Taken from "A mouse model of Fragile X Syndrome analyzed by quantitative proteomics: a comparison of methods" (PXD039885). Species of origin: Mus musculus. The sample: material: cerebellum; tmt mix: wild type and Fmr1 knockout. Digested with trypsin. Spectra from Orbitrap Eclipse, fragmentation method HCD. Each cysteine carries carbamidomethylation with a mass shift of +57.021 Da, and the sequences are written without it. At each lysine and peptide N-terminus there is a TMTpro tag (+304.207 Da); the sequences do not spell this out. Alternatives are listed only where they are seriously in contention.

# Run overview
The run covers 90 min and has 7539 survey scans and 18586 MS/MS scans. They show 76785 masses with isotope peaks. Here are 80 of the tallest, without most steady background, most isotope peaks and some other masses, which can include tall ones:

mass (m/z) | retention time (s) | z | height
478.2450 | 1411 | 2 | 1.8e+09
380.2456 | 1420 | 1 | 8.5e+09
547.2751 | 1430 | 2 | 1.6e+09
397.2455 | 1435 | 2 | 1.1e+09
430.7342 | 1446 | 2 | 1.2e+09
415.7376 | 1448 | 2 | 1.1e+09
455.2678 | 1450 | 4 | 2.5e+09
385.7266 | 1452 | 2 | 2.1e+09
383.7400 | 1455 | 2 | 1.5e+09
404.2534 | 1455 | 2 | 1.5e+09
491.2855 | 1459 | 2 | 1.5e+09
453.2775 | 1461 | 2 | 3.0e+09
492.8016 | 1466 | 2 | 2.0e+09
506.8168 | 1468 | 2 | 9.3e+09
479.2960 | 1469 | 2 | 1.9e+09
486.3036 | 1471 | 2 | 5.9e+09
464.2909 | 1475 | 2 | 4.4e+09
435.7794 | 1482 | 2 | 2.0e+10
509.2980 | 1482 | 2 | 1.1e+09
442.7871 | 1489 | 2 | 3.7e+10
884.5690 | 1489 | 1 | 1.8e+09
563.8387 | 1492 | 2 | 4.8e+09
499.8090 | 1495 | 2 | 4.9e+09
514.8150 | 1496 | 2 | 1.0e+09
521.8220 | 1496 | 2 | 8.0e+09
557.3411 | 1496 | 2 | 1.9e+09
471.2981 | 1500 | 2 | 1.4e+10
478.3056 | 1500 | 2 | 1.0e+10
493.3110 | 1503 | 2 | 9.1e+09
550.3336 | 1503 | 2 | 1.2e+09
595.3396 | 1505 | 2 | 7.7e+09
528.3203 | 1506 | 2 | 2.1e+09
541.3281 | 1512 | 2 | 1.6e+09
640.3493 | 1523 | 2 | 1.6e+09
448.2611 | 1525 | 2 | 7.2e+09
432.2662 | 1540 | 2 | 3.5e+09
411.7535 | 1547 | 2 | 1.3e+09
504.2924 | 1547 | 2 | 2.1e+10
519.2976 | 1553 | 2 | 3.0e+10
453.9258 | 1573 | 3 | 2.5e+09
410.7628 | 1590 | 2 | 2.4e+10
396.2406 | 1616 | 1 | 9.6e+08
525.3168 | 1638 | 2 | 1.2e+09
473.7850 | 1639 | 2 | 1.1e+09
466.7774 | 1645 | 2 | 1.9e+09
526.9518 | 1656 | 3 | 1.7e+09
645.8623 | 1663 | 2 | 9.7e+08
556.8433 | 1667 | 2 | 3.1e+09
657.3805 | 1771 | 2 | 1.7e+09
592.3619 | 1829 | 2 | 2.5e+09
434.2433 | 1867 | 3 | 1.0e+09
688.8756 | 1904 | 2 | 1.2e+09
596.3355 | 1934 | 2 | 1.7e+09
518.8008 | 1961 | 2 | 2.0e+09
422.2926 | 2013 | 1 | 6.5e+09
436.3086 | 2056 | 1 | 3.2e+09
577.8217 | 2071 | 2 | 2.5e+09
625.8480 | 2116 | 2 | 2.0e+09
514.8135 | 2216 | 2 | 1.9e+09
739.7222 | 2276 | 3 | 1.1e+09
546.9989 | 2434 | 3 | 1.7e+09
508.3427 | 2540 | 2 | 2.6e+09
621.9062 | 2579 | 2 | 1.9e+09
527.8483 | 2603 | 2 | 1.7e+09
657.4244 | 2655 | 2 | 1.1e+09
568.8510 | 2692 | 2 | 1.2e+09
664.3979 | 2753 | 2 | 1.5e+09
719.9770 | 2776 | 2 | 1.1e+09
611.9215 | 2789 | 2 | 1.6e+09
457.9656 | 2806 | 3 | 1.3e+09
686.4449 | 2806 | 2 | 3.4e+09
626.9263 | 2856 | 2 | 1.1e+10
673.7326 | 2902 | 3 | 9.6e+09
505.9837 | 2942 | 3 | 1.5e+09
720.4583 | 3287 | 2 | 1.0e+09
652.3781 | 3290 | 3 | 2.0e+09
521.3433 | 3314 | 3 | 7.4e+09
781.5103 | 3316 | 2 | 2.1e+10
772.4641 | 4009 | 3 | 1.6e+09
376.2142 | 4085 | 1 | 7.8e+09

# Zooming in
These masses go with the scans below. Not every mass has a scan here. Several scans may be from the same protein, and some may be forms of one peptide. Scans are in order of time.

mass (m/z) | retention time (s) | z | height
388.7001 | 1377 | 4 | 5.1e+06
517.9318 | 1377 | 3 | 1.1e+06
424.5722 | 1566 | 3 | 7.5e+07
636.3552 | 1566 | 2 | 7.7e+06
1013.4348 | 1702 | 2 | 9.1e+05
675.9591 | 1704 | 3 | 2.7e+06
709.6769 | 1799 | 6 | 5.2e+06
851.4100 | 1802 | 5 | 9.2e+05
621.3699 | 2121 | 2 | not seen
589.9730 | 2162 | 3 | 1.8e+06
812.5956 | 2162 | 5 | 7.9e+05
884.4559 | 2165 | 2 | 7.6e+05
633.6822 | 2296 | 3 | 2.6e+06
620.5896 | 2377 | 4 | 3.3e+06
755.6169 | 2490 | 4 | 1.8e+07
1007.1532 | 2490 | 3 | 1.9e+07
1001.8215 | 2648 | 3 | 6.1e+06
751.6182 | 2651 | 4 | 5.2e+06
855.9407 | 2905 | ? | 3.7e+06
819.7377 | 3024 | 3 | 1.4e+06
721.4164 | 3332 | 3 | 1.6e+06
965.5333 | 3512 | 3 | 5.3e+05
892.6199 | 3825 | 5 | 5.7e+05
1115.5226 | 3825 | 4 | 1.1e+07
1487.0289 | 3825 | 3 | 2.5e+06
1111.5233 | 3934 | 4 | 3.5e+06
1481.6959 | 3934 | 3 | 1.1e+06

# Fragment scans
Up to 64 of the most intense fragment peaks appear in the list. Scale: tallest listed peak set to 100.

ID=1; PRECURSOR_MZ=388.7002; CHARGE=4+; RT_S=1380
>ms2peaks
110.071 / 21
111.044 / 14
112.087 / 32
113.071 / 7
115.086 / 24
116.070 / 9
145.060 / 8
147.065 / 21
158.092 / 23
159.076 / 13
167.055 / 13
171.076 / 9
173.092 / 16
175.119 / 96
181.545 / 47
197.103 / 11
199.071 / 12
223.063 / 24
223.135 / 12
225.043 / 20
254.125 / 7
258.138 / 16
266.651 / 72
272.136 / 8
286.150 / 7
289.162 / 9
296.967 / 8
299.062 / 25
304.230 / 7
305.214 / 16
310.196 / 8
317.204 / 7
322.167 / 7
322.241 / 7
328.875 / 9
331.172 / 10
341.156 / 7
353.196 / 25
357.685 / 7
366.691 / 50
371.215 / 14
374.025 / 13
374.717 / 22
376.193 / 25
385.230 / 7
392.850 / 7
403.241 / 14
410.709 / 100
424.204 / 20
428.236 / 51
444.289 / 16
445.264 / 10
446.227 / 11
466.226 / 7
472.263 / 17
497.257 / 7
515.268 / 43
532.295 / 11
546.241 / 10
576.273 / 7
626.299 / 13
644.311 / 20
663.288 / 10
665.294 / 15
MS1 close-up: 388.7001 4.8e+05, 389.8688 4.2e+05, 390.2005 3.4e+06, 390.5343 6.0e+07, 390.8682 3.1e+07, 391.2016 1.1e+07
Suggested sequence: REDDAESGGRR
How sure: 0.99
Source protein: Band 4.1-like protein 1 (Epb41l1, Q9Z2H5)
Annotated peaks: 410.709 is b4 2+, 175.119 is y1, 266.651 is y5 2+, 428.236 is y4-NH3, 366.691 is y7 2+, 515.268 is y5-NH3, 112.087 is Imm-R-NH3, 353.196 is b3 2+, 158.092 is y1-NH3, 644.311 is y6-NH3, 424.204 is y8 2+, 258.138 is y5-NH3 2+, 305.214 is intact tag, 371.215 is y3-NH3, 223.135 is y4 2+, 532.295 is y5, 446.227 is b5 2+, 331.172 is y6 2+, 546.241 is y10 2+, 445.264 is y4, 145.060 is SG internal, 357.685 is y7-H2O 2+, 322.167 is y6-H2O 2+

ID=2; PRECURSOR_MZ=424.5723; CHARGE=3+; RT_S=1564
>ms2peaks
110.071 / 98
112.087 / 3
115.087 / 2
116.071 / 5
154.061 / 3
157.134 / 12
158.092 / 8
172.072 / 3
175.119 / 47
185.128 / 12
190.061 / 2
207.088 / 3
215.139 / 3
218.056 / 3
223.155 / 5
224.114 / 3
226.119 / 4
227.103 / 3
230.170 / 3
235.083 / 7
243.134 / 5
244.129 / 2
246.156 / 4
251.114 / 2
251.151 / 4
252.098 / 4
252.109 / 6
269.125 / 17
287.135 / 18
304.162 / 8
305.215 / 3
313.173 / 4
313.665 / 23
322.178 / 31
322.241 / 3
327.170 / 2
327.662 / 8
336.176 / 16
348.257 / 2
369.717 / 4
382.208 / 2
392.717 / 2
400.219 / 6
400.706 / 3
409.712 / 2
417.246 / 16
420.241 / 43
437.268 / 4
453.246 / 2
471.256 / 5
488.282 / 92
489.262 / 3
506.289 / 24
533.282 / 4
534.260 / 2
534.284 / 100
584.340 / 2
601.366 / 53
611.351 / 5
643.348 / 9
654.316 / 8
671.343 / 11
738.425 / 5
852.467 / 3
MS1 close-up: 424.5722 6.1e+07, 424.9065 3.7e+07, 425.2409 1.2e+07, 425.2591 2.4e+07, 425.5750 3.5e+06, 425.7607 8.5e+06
Suggested sequence: DNHLAIER
How sure: 0.99
Source protein: Band 4.1-like protein 1 (Epb41l1, Q9Z2H5)
Annotated peaks: 534.284 is b2, 110.071 is Imm-H, 488.282 is y4, 601.366 is y5, 175.119 is y1, 420.241 is b1, 506.289 is a2, 287.135 is y2-NH3, 336.176 is b3 2+, 417.246 is y3, 157.134 is LA-CO internal, 185.128 is LA internal, 671.343 is b3, 643.348 is a3, 304.162 is y2, 654.316 is b3-NH3, 327.662 is b3-NH3 2+, 158.092 is y1-NH3, 400.219 is y3-NH3, 252.109 is NH internal, 738.425 is y6, 243.134 is IE internal, 471.256 is y4-NH3, 223.155 is HL-CO internal, 369.717 is y6 2+, 251.151 is HL internal, 112.087 is Imm-R-NH3, 852.467 is y7, 224.114 is NH-CO internal, 215.139 is IE-CO internal, 305.215 is intact tag, 584.340 is y5-NH3, 327.170 is b3-H2O 2+, 392.717 is b4 2+

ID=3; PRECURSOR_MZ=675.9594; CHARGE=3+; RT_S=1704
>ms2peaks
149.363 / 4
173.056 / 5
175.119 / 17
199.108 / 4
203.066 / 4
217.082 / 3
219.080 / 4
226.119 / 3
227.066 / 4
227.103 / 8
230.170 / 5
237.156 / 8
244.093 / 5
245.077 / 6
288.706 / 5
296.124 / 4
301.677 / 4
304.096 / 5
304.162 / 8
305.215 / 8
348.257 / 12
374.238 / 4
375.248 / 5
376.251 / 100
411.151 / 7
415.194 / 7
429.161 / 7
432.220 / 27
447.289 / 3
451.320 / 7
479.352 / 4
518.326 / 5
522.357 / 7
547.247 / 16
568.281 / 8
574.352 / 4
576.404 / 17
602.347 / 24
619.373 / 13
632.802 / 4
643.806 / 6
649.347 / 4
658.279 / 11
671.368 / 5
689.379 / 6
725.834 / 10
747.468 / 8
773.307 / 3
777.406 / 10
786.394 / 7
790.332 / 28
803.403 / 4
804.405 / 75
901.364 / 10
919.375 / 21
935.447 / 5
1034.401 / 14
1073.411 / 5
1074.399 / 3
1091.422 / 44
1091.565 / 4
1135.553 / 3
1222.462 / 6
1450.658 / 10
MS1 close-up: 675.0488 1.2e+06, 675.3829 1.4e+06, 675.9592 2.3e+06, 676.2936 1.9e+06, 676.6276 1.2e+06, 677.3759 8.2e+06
Suggested sequence: APESDMGDEDQDQER
How sure: 0.99
Source protein: Band 4.1-like protein 1 (Epb41l1, Q9Z2H5)
Annotated peaks: 376.251 is b1, 804.405 is b5, 1091.422 is y9, 790.332 is y6, 432.220 is y3, 602.347 is b3, 919.375 is y7, 175.119 is y1, 547.247 is y4, 1034.401 is y8, 348.257 is a1, 658.279 is y5-NH3, 901.364 is y7-H2O, 304.162 is y2, 305.215 is intact tag, 227.103 is PE internal, 429.161 is PESD internal, 415.194 is y3-NH3, 786.394 is b5-H2O, 689.379 is b4, 1222.462 is y10, 245.077 is DE internal, 244.093 is DQ internal, 304.096 is DMG internal, 1073.411 is y9-H2O, 671.368 is b4-H2O, 173.056 is GD internal, 935.447 is b6, 203.066 is SD internal, 227.066 is DE-H2O internal, 574.352 is a3, 199.108 is PE-CO internal, 217.082 is ES internal, 773.307 is y6-NH3, 1074.399 is y9-NH3

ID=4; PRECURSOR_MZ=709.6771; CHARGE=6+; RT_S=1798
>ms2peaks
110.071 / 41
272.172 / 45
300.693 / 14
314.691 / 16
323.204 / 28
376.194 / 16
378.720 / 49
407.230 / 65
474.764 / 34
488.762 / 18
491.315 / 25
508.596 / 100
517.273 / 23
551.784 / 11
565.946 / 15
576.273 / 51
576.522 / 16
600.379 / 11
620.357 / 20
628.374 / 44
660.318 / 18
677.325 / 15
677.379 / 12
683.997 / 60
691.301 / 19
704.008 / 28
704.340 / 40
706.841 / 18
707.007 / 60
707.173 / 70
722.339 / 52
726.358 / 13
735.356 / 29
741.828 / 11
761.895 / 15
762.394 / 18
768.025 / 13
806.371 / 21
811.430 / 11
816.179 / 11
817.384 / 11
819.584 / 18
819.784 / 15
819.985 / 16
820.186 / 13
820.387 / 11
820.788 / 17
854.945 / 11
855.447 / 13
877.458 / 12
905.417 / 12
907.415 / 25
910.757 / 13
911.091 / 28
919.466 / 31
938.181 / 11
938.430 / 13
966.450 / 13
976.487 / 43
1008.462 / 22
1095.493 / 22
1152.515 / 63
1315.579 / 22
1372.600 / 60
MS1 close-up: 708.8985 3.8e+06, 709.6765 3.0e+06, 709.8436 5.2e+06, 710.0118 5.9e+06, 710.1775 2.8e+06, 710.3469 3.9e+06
Suggested sequence: SLDGAEFSRPASVSENHDAGPEGDKREDDAESGGR
How sure: 0.90
Source protein: Band 4.1-like protein 1 (Epb41l1, Q9Z2H5)
Annotated peaks: 508.596 is y11 3+, 707.173 is prec-NH3 6+ 2nd isotope, 683.997 is y17 3+, 707.007 is prec-NH3 6+ isotope, 722.339 is y18 3+, 576.273 is y6, 976.487 is b16 2+, 110.071 is Imm-H, 919.466 is b15 2+, 735.356 is b18 3+, 911.091 is y23 3+, 620.357 is b3, 691.301 is y7, 706.841 is prec-NH3 6+, 660.318 is y16 3+, 762.394 is y11 2+, 376.194 is y4, 565.946 is y13 3+, 761.895 is b12 2+, 855.447 is b14 2+ isotope, 910.757 is b24 3+, 768.025 is y19 3+, 877.458 is b6, 677.379 is b4, 811.430 is b13 2+, 854.945 is b14 2+
Looks chimeric with: VSHQGYGSTTEFEEPR, 3+, precursor 710.01. Ions: 272.172 is y2, 491.315 is b2, 628.374 is b3, 677.325 is y5, 806.371 is y6, 907.415 is y7, 1008.462 is y8, 1095.493 is y9, 1152.515 is y10, 1315.579 is y11, 1372.600 is y12

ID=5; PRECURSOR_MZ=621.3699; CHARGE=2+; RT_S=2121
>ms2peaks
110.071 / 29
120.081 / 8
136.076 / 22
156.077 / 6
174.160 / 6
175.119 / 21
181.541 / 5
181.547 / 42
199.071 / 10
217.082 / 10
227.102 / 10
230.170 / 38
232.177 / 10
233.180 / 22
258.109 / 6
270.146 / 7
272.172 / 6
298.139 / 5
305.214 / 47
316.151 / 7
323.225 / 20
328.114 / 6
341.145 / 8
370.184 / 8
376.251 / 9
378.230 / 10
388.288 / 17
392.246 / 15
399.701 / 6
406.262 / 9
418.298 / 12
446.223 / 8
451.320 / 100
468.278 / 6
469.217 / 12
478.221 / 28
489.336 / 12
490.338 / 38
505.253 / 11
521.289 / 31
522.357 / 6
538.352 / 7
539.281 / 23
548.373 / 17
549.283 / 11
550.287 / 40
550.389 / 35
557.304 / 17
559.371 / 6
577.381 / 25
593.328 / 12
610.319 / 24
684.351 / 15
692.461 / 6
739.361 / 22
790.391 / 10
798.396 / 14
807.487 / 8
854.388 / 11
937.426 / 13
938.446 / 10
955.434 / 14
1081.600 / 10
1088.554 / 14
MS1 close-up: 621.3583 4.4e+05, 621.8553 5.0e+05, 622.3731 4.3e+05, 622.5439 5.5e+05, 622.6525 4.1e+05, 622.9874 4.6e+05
Suggested sequence: not identified

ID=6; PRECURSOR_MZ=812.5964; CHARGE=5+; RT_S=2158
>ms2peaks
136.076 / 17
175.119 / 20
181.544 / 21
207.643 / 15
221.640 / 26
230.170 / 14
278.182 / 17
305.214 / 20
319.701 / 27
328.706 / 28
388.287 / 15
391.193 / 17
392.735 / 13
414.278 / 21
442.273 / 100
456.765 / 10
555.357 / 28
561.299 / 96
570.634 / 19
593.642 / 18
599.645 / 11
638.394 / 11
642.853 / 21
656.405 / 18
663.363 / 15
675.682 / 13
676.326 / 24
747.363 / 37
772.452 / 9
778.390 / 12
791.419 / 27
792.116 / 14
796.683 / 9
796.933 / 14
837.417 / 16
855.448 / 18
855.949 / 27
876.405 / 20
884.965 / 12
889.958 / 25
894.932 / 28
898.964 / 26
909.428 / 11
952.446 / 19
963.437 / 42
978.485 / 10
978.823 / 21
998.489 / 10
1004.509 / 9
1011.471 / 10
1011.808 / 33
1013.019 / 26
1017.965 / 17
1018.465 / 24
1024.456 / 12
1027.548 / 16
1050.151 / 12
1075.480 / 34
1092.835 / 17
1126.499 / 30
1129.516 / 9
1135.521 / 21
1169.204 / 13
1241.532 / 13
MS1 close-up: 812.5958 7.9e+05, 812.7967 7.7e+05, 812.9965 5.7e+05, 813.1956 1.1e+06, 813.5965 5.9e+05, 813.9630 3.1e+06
Suggested sequence: HLTQQDTRPAEQSLDMDDKDYSEADGLSER
How sure: 0.99
Source protein: Band 4.1-like protein 1 (Epb41l1, Q9Z2H5)
Annotated peaks: 442.273 is b1, 561.299 is y5, 963.437 is y9, 747.363 is y7, 1075.480 is y16 2+, 1011.808 is y24 3+ isotope, 1126.499 is y10, 328.706 is b3 2+, 555.357 is b2, 894.932 is y13 2+, 319.701 is b3-H2O 2+, 855.949 is b12 2+ isotope, 791.419 is b11 2+, 898.964 is b13 2+, 1013.019 is b15 2+, 221.640 is b1 2+, 889.958 is b13-H2O 2+, 1018.465 is y15 2+ isotope, 676.326 is y6, 642.853 is b8 2+, 978.823 is b20 3+ isotope, 414.278 is a1, 876.405 is y8, 305.214 is intact tag, 175.119 is y1, 570.634 is b12 3+, 952.446 is y14 2+, 855.448 is b12 2+, 656.405 is b3, 136.076 is Imm-Y, 1017.965 is y15 2+, 278.182 is b2 2+, 391.193 is y3, 837.417 is y12 2+, 1027.548 is b6, 663.363 is DDK internal, 392.735 is b4 2+, 1241.532 is y11, 675.682 is b15 3+, 778.390 is DDKD internal, 599.645 is b13 3+, 638.394 is b3-H2O, 1011.471 is y24 3+, 978.485 is b20 3+, 456.765 is b5 2+, 1004.509 is b15-NH3 2+

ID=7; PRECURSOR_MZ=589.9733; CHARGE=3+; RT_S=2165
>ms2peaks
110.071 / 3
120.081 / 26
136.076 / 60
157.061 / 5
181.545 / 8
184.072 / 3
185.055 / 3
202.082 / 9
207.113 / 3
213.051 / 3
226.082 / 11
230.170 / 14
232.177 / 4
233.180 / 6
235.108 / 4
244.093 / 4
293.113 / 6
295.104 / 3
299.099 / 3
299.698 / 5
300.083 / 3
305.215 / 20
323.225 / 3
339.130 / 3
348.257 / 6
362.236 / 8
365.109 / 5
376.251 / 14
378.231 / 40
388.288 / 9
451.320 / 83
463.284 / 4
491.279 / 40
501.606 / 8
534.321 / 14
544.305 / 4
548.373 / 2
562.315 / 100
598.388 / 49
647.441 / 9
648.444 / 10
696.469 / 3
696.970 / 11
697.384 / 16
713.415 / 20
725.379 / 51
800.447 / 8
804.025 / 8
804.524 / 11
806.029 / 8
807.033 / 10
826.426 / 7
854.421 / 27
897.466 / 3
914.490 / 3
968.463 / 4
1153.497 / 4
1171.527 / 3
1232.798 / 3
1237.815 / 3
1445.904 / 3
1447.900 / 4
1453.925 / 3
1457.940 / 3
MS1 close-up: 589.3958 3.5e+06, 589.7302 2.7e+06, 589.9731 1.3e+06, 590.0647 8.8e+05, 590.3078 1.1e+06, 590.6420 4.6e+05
Suggested sequence: GEAYENSDFK
How sure: 0.99
Source protein: G-protein coupled receptor-associated sorting protein 1 (Gprasp1, Q5U4C1)
Annotated peaks: 562.315 is b3, 451.320 is y1, 136.076 is Imm-Y, 725.379 is b4, 598.388 is y2, 491.279 is b2, 854.421 is b5, 120.081 is Imm-F, 713.415 is y3, 305.215 is intact tag, 697.384 is a4, 534.321 is a3, 226.082 is EN-H2O internal, 202.082 is NS internal, 800.447 is y4, 362.236 is b1, 826.426 is a5, 293.113 is YE internal, 299.698 is y2 2+, 463.284 is a2, 968.463 is b6, 235.108 is AY internal, 544.305 is b3-H2O, 244.093 is EN internal, 1153.497 is b8-NH3, 914.490 is y5, 897.466 is y5-NH3, 207.113 is AY-CO internal, 184.072 is NS-H2O internal

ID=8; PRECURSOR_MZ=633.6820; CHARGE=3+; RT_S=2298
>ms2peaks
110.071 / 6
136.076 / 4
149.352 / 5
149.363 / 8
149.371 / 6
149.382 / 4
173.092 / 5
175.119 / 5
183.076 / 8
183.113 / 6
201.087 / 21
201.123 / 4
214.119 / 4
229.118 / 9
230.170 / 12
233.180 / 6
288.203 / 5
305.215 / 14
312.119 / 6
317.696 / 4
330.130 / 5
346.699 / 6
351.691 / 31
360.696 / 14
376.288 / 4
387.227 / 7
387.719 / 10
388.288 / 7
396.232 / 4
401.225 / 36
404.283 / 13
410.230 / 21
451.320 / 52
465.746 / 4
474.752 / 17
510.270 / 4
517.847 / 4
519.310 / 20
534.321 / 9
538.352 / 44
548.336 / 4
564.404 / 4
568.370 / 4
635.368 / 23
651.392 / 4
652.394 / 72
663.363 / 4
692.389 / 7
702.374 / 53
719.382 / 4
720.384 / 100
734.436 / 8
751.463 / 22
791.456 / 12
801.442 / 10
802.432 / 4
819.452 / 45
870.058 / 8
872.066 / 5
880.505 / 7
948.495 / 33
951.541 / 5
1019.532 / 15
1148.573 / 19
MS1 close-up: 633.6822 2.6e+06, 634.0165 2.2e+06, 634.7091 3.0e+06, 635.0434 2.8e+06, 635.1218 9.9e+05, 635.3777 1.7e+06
Suggested sequence: VDNSVEAEVNSK
How sure: 0.99
Source protein: G-protein coupled receptor-associated sorting protein 1 (Gprasp1, Q5U4C1)
Annotated peaks: 720.384 is b4, 652.394 is y3, 702.374 is b4-H2O, 451.320 is y1, 819.452 is b5, 538.352 is y2, 948.495 is b6, 635.368 is y3-NH3, 751.463 is y4, 201.087 is EA internal, 519.310 is b2, 1148.573 is b8, 1019.532 is b7, 305.215 is intact tag, 404.283 is b1, 791.456 is a5, 801.442 is b5-H2O, 229.118 is VE internal, 183.076 is EA-H2O internal, 734.436 is y4-NH3, 880.505 is y5, 692.389 is a4, 312.119 is EAE-H2O internal, 173.092 is EA-CO internal, 951.541 is y6, 330.130 is EAE internal, 802.432 is b5-NH3, 214.119 is VN internal, 201.123 is VE-CO internal, 317.696 is y3-H2O 2+, 376.288 is a1

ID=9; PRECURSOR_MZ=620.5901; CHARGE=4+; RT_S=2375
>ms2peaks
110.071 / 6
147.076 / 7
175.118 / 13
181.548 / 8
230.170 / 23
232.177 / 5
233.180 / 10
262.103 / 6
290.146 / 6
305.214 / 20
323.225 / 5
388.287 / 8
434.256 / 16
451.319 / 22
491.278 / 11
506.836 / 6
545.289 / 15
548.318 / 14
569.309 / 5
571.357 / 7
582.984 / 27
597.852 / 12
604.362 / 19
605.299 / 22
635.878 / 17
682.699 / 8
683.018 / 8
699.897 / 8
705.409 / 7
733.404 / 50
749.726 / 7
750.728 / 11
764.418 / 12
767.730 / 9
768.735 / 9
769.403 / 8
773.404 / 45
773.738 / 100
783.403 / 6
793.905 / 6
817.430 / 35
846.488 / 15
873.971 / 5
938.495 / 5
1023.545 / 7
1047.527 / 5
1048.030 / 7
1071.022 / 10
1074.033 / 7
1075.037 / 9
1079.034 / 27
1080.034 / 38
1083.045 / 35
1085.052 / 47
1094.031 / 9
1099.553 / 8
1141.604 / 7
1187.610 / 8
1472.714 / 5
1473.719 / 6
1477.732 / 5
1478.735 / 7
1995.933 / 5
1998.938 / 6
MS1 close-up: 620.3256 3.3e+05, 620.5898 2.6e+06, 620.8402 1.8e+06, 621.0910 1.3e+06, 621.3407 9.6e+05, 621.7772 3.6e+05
Suggested sequence: EGLELPEDEEEKK and a sodium ion in place of a proton (+21.982 Da), position not fixed by the fragments
How sure: 0.90
Source protein: Heat shock protein HSP 90-beta (Hsp90ab1, P11499) (or a close relative)
Annotated peaks: 733.404 is b4, 817.430 is y8 2+, 582.984 is y9 3+, 451.319 is y1, 305.214 is intact tag, 604.362 is b3, 635.878 is y5 2+, 434.256 is b1, 545.289 is y8 3+, 846.488 is b5, 491.278 is b2, 682.699 is y12 3+, 571.357 is y4 2+, 705.409 is a4, 1023.545 is y12 2+, 506.836 is y3 2+, 938.495 is y10 2+, 873.971 is y9 2+

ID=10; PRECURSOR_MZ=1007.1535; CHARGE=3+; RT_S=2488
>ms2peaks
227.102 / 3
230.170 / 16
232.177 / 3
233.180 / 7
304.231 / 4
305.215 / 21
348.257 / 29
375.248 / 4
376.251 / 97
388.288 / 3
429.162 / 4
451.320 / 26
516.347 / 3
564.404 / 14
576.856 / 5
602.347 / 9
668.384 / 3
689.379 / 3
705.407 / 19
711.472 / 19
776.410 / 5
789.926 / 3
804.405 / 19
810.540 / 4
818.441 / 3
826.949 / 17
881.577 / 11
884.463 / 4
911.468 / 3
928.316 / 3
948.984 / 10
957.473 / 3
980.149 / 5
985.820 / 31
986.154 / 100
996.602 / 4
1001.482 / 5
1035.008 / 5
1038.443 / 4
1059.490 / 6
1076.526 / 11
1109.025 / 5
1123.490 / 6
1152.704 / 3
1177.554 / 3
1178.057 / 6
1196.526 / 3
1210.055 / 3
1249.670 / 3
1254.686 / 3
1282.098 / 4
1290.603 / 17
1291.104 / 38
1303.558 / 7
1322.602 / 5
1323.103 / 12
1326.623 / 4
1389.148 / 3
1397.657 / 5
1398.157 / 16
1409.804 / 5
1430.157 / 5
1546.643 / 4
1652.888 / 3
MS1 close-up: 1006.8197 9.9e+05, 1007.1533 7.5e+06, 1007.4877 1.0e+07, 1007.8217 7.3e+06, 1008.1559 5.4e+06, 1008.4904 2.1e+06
Compared with scan 3, this peptide measures about 993.58 Da heavier. Shared peaks include scan 3's b1, b3, b4 and b5.
Suggested sequence: APESDM(ox)GDEDQDQERDAVFLK
How sure: 0.99
Source protein: Band 4.1-like protein 1 (Epb41l1, Q9Z2H5)
Annotated peaks: 986.154 is prec-CH4SO 3+ isotope, 376.251 is b1, 1291.104 is y20-CH4SO 2+ isotope, 985.820 is prec-CH4SO 3+, 348.257 is a1, 451.320 is y1, 305.215 is intact tag, 705.407 is y9 2+, 804.405 is b5, 711.472 is y3, 826.949 is y11 2+, 1290.603 is y20-CH4SO 2+, 564.404 is y2, 1323.103 is y20 2+ isotope, 881.577 is y5, 948.984 is y13 2+, 602.347 is b3, 1303.558 is b10-CH4SO, 1059.490 is b8-CH4SO, 1123.490 is b8, 1035.008 is y15 2+, 1409.804 is y9, 576.856 is y7 2+, 776.410 is a5, 1001.482 is prec-NH3 3+, 1322.602 is y20 2+, 810.540 is y4, 429.162 is PESD internal, 996.602 is y6, 1546.643 is b12-CH4SO, 884.463 is y12 2+, 818.441 is y11-NH3 2+, 227.102 is PE internal, 689.379 is b4, 1652.888 is y11, 1152.704 is y7

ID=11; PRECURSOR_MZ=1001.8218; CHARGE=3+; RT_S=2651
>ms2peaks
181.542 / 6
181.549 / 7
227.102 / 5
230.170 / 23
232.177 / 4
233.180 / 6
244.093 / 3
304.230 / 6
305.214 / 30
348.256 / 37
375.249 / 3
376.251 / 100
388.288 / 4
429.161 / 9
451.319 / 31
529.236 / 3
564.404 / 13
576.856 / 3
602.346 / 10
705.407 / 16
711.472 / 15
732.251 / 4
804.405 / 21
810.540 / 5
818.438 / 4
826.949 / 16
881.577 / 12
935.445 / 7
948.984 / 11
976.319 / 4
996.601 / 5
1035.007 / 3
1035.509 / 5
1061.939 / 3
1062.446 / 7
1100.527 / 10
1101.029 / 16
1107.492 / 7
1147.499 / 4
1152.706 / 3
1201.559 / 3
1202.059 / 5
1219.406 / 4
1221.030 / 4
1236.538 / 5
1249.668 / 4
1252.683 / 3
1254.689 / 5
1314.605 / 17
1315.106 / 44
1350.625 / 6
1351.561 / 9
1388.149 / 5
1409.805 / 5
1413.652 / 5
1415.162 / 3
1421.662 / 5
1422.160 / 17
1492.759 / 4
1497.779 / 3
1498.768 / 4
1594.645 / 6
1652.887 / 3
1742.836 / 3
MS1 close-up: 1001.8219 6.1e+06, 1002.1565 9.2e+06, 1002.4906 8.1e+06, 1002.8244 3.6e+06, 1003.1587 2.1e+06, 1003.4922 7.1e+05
Relative to scan 10, this peptide measures about 16.00 Da lighter. Shared peaks include that scan's y7, y7 2+, y9, y9 2+, y11, y11 2+, y13 2+ and y15 2+. Shifted by that mass, divided by the ion's charge: that scan's b8 to 1107.492, y20 2+ to 1314.605.
Suggested sequence: APESDMGDEDQDQERDAVFLK
How sure: 0.99
Source protein: Band 4.1-like protein 1 (Epb41l1, Q9Z2H5)
Annotated peaks: 376.251 is b1, 1315.106 is y20 2+ isotope, 348.256 is a1, 451.319 is y1, 305.214 is intact tag, 804.405 is b5, 1314.605 is y20 2+, 1101.029 is y16 2+ isotope, 826.949 is y11 2+, 705.407 is y9 2+, 711.472 is y3, 564.404 is y2, 881.577 is y5, 948.984 is y13 2+, 1100.527 is y16 2+, 602.346 is b3, 1351.561 is b10, 429.161 is PESD internal, 1107.492 is b8, 1062.446 is b16 2+ isotope, 935.445 is b6, 1594.645 is b12, 227.102 is PE internal, 1202.059 is y18 2+ isotope, 1035.509 is y15 2+ isotope, 1409.805 is y9, 810.540 is y4, 996.601 is y6, 1236.538 is b9, 818.438 is y11-NH3 2+, 1035.007 is y15 2+, 1652.887 is y11, 1201.559 is y18 2+, 1061.939 is b16 2+, 576.856 is y7 2+, 529.236 is DQER internal, 1152.706 is y7, 244.093 is DQ internal

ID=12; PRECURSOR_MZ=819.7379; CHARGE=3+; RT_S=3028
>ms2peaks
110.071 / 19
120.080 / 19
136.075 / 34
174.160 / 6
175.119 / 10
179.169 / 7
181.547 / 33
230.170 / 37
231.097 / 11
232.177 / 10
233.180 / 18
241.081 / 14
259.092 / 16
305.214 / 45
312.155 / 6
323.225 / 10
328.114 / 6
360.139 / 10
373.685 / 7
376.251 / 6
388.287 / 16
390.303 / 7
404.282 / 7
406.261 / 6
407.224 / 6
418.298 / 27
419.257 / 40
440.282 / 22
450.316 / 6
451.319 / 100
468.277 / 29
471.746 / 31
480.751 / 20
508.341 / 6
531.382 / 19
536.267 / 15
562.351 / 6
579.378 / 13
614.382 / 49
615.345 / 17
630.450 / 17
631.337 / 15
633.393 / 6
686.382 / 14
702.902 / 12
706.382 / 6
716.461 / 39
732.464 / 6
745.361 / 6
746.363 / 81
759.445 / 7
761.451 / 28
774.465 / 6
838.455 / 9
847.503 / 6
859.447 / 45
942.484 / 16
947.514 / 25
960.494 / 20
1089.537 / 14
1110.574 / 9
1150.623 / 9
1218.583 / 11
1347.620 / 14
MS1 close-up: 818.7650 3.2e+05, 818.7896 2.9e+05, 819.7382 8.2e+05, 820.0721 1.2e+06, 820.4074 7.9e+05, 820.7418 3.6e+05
Suggested sequence: NPDDITQ(deam)EEYGEFYK
How sure: 0.99
Source protein: Heat shock protein HSP 90-beta (Hsp90ab1, P11499)
Annotated peaks: 451.319 is y1, 746.363 is b4, 614.382 is y2, 859.447 is b5, 305.214 is intact tag, 419.257 is b1, 136.075 is Imm-Y, 761.451 is y3, 947.514 is y5, 960.494 is b6, 120.080 is Imm-F, 942.484 is b6-H2O, 259.092 is Q(deam)E internal, 631.337 is b3, 1089.537 is b7, 1347.620 is b9, 241.081 is Q(deam)E-H2O internal, 1218.583 is b8, 231.097 is TQ(deam) internal, 360.139 is TQ(deam)E internal, 1110.574 is y6, 328.114 is PDD internal

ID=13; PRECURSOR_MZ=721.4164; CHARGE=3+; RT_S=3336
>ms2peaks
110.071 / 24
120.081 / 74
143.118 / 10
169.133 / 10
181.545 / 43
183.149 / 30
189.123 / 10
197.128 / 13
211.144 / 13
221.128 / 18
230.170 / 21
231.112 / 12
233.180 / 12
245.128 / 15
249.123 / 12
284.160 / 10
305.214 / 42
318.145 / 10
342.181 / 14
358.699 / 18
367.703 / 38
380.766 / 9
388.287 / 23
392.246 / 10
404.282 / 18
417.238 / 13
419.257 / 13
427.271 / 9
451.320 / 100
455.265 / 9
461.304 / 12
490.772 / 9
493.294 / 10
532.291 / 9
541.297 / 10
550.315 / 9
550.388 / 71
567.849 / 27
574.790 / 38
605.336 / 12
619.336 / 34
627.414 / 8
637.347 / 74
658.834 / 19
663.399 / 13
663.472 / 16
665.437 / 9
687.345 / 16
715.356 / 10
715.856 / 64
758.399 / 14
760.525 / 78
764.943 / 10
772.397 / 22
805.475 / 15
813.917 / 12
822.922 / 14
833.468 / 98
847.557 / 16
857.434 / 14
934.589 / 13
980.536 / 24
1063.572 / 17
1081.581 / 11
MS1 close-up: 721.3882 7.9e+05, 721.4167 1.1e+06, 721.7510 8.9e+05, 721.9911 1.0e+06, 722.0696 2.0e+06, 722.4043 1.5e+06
Suggested sequence: STGSPVFTFSSPIVK
How sure: 0.99
Source protein: Nuclear pore complex protein Nup153 (Nup153, E9Q3G8)
Annotated peaks: 451.320 is y1, 833.468 is b6, 760.525 is y4, 120.081 is Imm-F, 637.347 is b4, 550.388 is y2, 305.214 is intact tag, 619.336 is b4-H2O, 183.149 is PI-CO internal, 980.536 is b7, 221.128 is FT-CO internal, 1063.572 is b8-H2O, 847.557 is y5, 663.472 is y3, 805.475 is a6, 197.128 is PV internal, 211.144 is PI internal, 934.589 is y6, 249.123 is FT internal, 231.112 is FT-H2O internal, 1081.581 is b8, 169.133 is PV-CO internal, 284.160 is SPV internal, 493.294 is b2, 392.246 is b1, 550.315 is b3, 380.766 is y4 2+

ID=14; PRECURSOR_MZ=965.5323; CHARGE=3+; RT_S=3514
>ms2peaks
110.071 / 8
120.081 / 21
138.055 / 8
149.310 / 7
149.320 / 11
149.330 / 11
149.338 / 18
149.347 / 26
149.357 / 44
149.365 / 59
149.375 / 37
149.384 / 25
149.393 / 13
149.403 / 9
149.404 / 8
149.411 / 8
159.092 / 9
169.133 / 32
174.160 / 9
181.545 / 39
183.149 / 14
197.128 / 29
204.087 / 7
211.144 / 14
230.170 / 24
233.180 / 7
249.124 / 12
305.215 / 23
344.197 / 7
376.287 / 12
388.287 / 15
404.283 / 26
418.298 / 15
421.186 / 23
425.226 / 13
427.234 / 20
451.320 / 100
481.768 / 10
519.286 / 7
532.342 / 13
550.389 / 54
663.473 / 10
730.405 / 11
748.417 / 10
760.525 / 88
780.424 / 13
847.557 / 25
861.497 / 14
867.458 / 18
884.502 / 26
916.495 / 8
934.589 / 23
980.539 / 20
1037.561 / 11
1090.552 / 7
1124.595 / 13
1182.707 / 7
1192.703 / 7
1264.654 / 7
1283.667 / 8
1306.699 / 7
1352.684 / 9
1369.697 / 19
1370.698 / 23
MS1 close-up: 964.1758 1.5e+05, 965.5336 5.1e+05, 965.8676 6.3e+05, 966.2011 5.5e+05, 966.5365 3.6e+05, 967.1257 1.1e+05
Against scan 13, this peptide measures about 732.35 Da heavier. Recurring here: scan 13's y1, y2, y3, y4, y5 and y6. Moved by the same mass: scan 13's b1 to 1124.595 (b8 here), b4 to 1369.697 (b11 here).
Suggested sequence: VQM(ox)TSLGSTGSPVFTFSSPIVK
How sure: 0.99
Source protein: Nuclear pore complex protein Nup153 (Nup153, E9Q3G8)
Annotated peaks: 451.320 is y1, 760.525 is y4, 550.389 is y2, 404.283 is b1, 847.557 is y5, 934.589 is y6, 305.215 is intact tag, 1370.698 is b11 isotope, 120.081 is Imm-F, 980.539 is b6, 1369.697 is b11, 867.458 is b5, 532.342 is b2, 1124.595 is b8, 780.424 is b4, 376.287 is a1, 1037.561 is b7, 663.473 is y3, 1182.707 is y8, 344.197 is PVF internal, 1264.654 is b10-H2O

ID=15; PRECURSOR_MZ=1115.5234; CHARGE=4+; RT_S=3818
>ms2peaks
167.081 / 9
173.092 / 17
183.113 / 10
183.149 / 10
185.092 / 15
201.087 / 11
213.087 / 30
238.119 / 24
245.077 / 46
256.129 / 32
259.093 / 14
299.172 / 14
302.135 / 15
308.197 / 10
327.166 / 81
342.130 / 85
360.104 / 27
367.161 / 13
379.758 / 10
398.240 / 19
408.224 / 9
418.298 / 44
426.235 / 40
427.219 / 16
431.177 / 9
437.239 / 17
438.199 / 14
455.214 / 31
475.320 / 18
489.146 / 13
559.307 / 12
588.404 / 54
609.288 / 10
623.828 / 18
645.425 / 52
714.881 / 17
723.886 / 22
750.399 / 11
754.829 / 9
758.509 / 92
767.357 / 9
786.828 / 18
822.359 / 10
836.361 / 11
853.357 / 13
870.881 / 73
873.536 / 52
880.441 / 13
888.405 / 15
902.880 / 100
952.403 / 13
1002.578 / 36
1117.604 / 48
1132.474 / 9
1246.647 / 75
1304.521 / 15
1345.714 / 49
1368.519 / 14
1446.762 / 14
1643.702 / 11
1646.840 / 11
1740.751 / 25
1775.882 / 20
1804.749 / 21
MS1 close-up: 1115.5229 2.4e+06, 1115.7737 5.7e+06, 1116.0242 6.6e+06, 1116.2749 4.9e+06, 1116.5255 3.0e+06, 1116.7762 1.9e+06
Suggested sequence: LGLGIDEDEVTAEEPSAAVPDEIPPLEGDEDASRM(ox)EEVD
How sure: 0.90
Source protein: Heat shock protein HSP 90-beta (Hsp90ab1, P11499)
Annotated peaks: 902.880 is y16 2+, 758.509 is b5, 342.130 is PDE internal, 327.166 is PSAA internal, 1246.647 is b9, 870.881 is y16-CH4SO 2+, 588.404 is b3, 645.425 is b4, 873.536 is b6, 1345.714 is b10, 1117.604 is b8, 245.077 is DE internal, 418.298 is b1, 426.235 is PSAAV internal, 1002.578 is b7, 256.129 is PSA internal, 455.214 is PDEI internal, 213.087 is PD internal, 360.104 is DED internal, 1740.751 is y16-CH4SO, 238.119 is PSA-H2O internal, 1804.749 is y16, 1775.882 is b14, 475.320 is b2, 437.239 is EIPP internal, 173.092 is TA internal, 185.092 is PS internal, 1304.521 is y12-CH4SO, 888.405 is y8-CH4SO, 302.135 is TAE internal, 1446.762 is b11, 259.093 is EE internal, 1368.519 is y12, 952.403 is y8, 489.146 is DEDE internal, 1646.840 is b13, 201.087 is AE internal, 1643.702 is y15-CH4SO, 609.288 is PPLEGD internal, 308.197 is IPP internal, 1132.474 is y10-CH4SO, 167.081 is PS-H2O internal, 431.177 is TAEE internal

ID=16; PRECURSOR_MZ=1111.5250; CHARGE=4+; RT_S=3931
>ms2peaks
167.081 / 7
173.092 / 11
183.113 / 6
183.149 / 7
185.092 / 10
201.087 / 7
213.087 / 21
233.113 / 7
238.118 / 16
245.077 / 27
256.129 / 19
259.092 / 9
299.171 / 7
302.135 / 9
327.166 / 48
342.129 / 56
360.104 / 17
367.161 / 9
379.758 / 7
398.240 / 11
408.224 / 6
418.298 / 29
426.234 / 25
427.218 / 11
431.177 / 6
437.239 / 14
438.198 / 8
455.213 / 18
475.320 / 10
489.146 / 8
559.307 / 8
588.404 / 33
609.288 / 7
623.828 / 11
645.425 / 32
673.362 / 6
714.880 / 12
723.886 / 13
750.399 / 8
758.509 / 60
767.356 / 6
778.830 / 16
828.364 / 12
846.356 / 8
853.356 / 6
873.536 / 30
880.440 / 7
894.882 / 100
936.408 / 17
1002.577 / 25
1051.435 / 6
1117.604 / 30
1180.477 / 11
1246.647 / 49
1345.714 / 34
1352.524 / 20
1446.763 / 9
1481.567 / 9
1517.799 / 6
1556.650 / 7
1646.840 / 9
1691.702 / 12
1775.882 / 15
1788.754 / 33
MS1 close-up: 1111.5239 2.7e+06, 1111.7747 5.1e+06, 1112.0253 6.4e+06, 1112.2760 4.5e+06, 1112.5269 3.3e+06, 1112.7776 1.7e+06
Against scan 15, the neutral mass is about 15.99 Da lighter. Shared peaks include that scan's b6, b7, b8, b9, b10, b11, b13 and b14. Moved by the same mass, divided by the ion's charge: scan 15's y8 to 936.408, y12 to 1352.524, y16 to 1788.754, y16 2+ to 894.882.
Suggested sequence: LGLGIDEDEVTAEEPSAAVPDEIPPLEGDEDASRMEEVD
How sure: 0.99
Source protein: Heat shock protein HSP 90-beta (Hsp90ab1, P11499)
Annotated peaks: 894.882 is y16 2+, 758.509 is b5, 342.129 is PDE internal, 1246.647 is b9, 327.166 is PSAA internal, 1345.714 is b10, 1788.754 is y16, 588.404 is b3, 645.425 is b4, 873.536 is b6, 1117.604 is b8, 418.298 is b1, 245.077 is DE internal, 1002.577 is b7, 426.234 is PSAAV internal, 213.087 is PD internal, 1352.524 is y12, 256.129 is PSA internal, 455.213 is PDEI internal, 360.104 is DED internal, 936.408 is y8, 238.118 is PSA-H2O internal, 1775.882 is b14, 437.239 is EIPP internal, 1691.702 is y15, 173.092 is TA internal, 1180.477 is y10, 185.092 is PS internal, 475.320 is b2, 1646.840 is b13, 1446.763 is b11, 259.092 is EE internal, 302.135 is TAE internal, 1481.567 is y13, 489.146 is DEDE internal, 846.356 is y15 2+, 233.113 is y2, 167.081 is PS-H2O internal, 201.087 is AE internal, 609.288 is PPLEGD internal, 431.177 is TAEE internal, 1051.435 is y9, 1517.799 is b12

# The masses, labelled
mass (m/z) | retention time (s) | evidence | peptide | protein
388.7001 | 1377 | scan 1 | REDDAESGGRR | Epb41l1
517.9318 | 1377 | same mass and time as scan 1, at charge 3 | REDDAESGGRR | Epb41l1
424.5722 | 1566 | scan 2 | DNHLAIER | Epb41l1
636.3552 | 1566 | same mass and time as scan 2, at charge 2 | DNHLAIER | Epb41l1
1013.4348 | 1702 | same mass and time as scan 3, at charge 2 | APESDMGDEDQDQER | Epb41l1
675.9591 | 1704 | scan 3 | APESDMGDEDQDQER | Epb41l1
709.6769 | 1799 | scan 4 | SLDGAEFSRPASVSENHDAGPEGDKREDDAESGGR | Epb41l1
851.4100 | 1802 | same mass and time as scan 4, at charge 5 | SLDGAEFSRPASVSENHDAGPEGDKREDDAESGGR | Epb41l1
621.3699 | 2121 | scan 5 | unassigned | -
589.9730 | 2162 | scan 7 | GEAYENSDFK | Gprasp1
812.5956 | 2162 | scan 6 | HLTQQDTRPAEQSLDMDDKDYSEADGLSER | Epb41l1
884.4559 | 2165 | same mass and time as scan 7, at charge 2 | GEAYENSDFK | Gprasp1
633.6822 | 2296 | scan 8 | VDNSVEAEVNSK | Gprasp1
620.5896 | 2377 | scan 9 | EGLELPEDEEEKK, carrying a sodium ion in place of a proton (+21.982 Da) at an undetermined site | Hsp90ab1 (or a close relative)
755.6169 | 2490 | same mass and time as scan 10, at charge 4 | APESDM(ox)GDEDQDQERDAVFLK | Epb41l1
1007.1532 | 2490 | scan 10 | APESDM(ox)GDEDQDQERDAVFLK | Epb41l1
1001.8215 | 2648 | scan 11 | APESDMGDEDQDQERDAVFLK | Epb41l1
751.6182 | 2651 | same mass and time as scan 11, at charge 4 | APESDMGDEDQDQERDAVFLK | Epb41l1
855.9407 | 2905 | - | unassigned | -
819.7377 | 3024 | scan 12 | NPDDITQ(deam)EEYGEFYK | Hsp90ab1
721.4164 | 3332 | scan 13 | STGSPVFTFSSPIVK | Nup153
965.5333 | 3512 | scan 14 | VQM(ox)TSLGSTGSPVFTFSSPIVK | Nup153
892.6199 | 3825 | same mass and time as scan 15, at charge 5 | LGLGIDEDEVTAEEPSAAVPDEIPPLEGDEDASRM(ox)EEVD | Hsp90ab1
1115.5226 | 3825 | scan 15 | LGLGIDEDEVTAEEPSAAVPDEIPPLEGDEDASRM(ox)EEVD | Hsp90ab1
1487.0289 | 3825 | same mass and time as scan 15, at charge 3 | LGLGIDEDEVTAEEPSAAVPDEIPPLEGDEDASRM(ox)EEVD | Hsp90ab1
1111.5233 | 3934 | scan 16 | LGLGIDEDEVTAEEPSAAVPDEIPPLEGDEDASRMEEVD | Hsp90ab1
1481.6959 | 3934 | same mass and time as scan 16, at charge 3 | LGLGIDEDEVTAEEPSAAVPDEIPPLEGDEDASRMEEVD | Hsp90ab1

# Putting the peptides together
- Scans 1, 2, 3, 4, 6, 10 and 11: 6 peptides of Band 4.1-like protein 1 (Epb41l1, Q9Z2H5). These scans cover residues 48-77, 430-465 and 575-603 of its 879 residues.
- Scans 7 and 8: 2 peptides of G-protein coupled receptor-associated sorting protein 1 (Gprasp1, Q5U4C1). These scans cover residues 181-190 and 616-627 of its 1347 residues.
- Scans 9, 12, 15 and 16: 3 peptides of Heat shock protein HSP 90-beta (Hsp90ab1, P11499). These scans cover residues 292-306, 539-551 and 686-724 of its 724 residues. 1 of the peptides could also come from a close relative.
- Scans 13 and 14: 2 peptides of Nuclear pore complex protein Nup153 (Nup153, E9Q3G8). These scans cover residues 510-531 of its 1462 residues.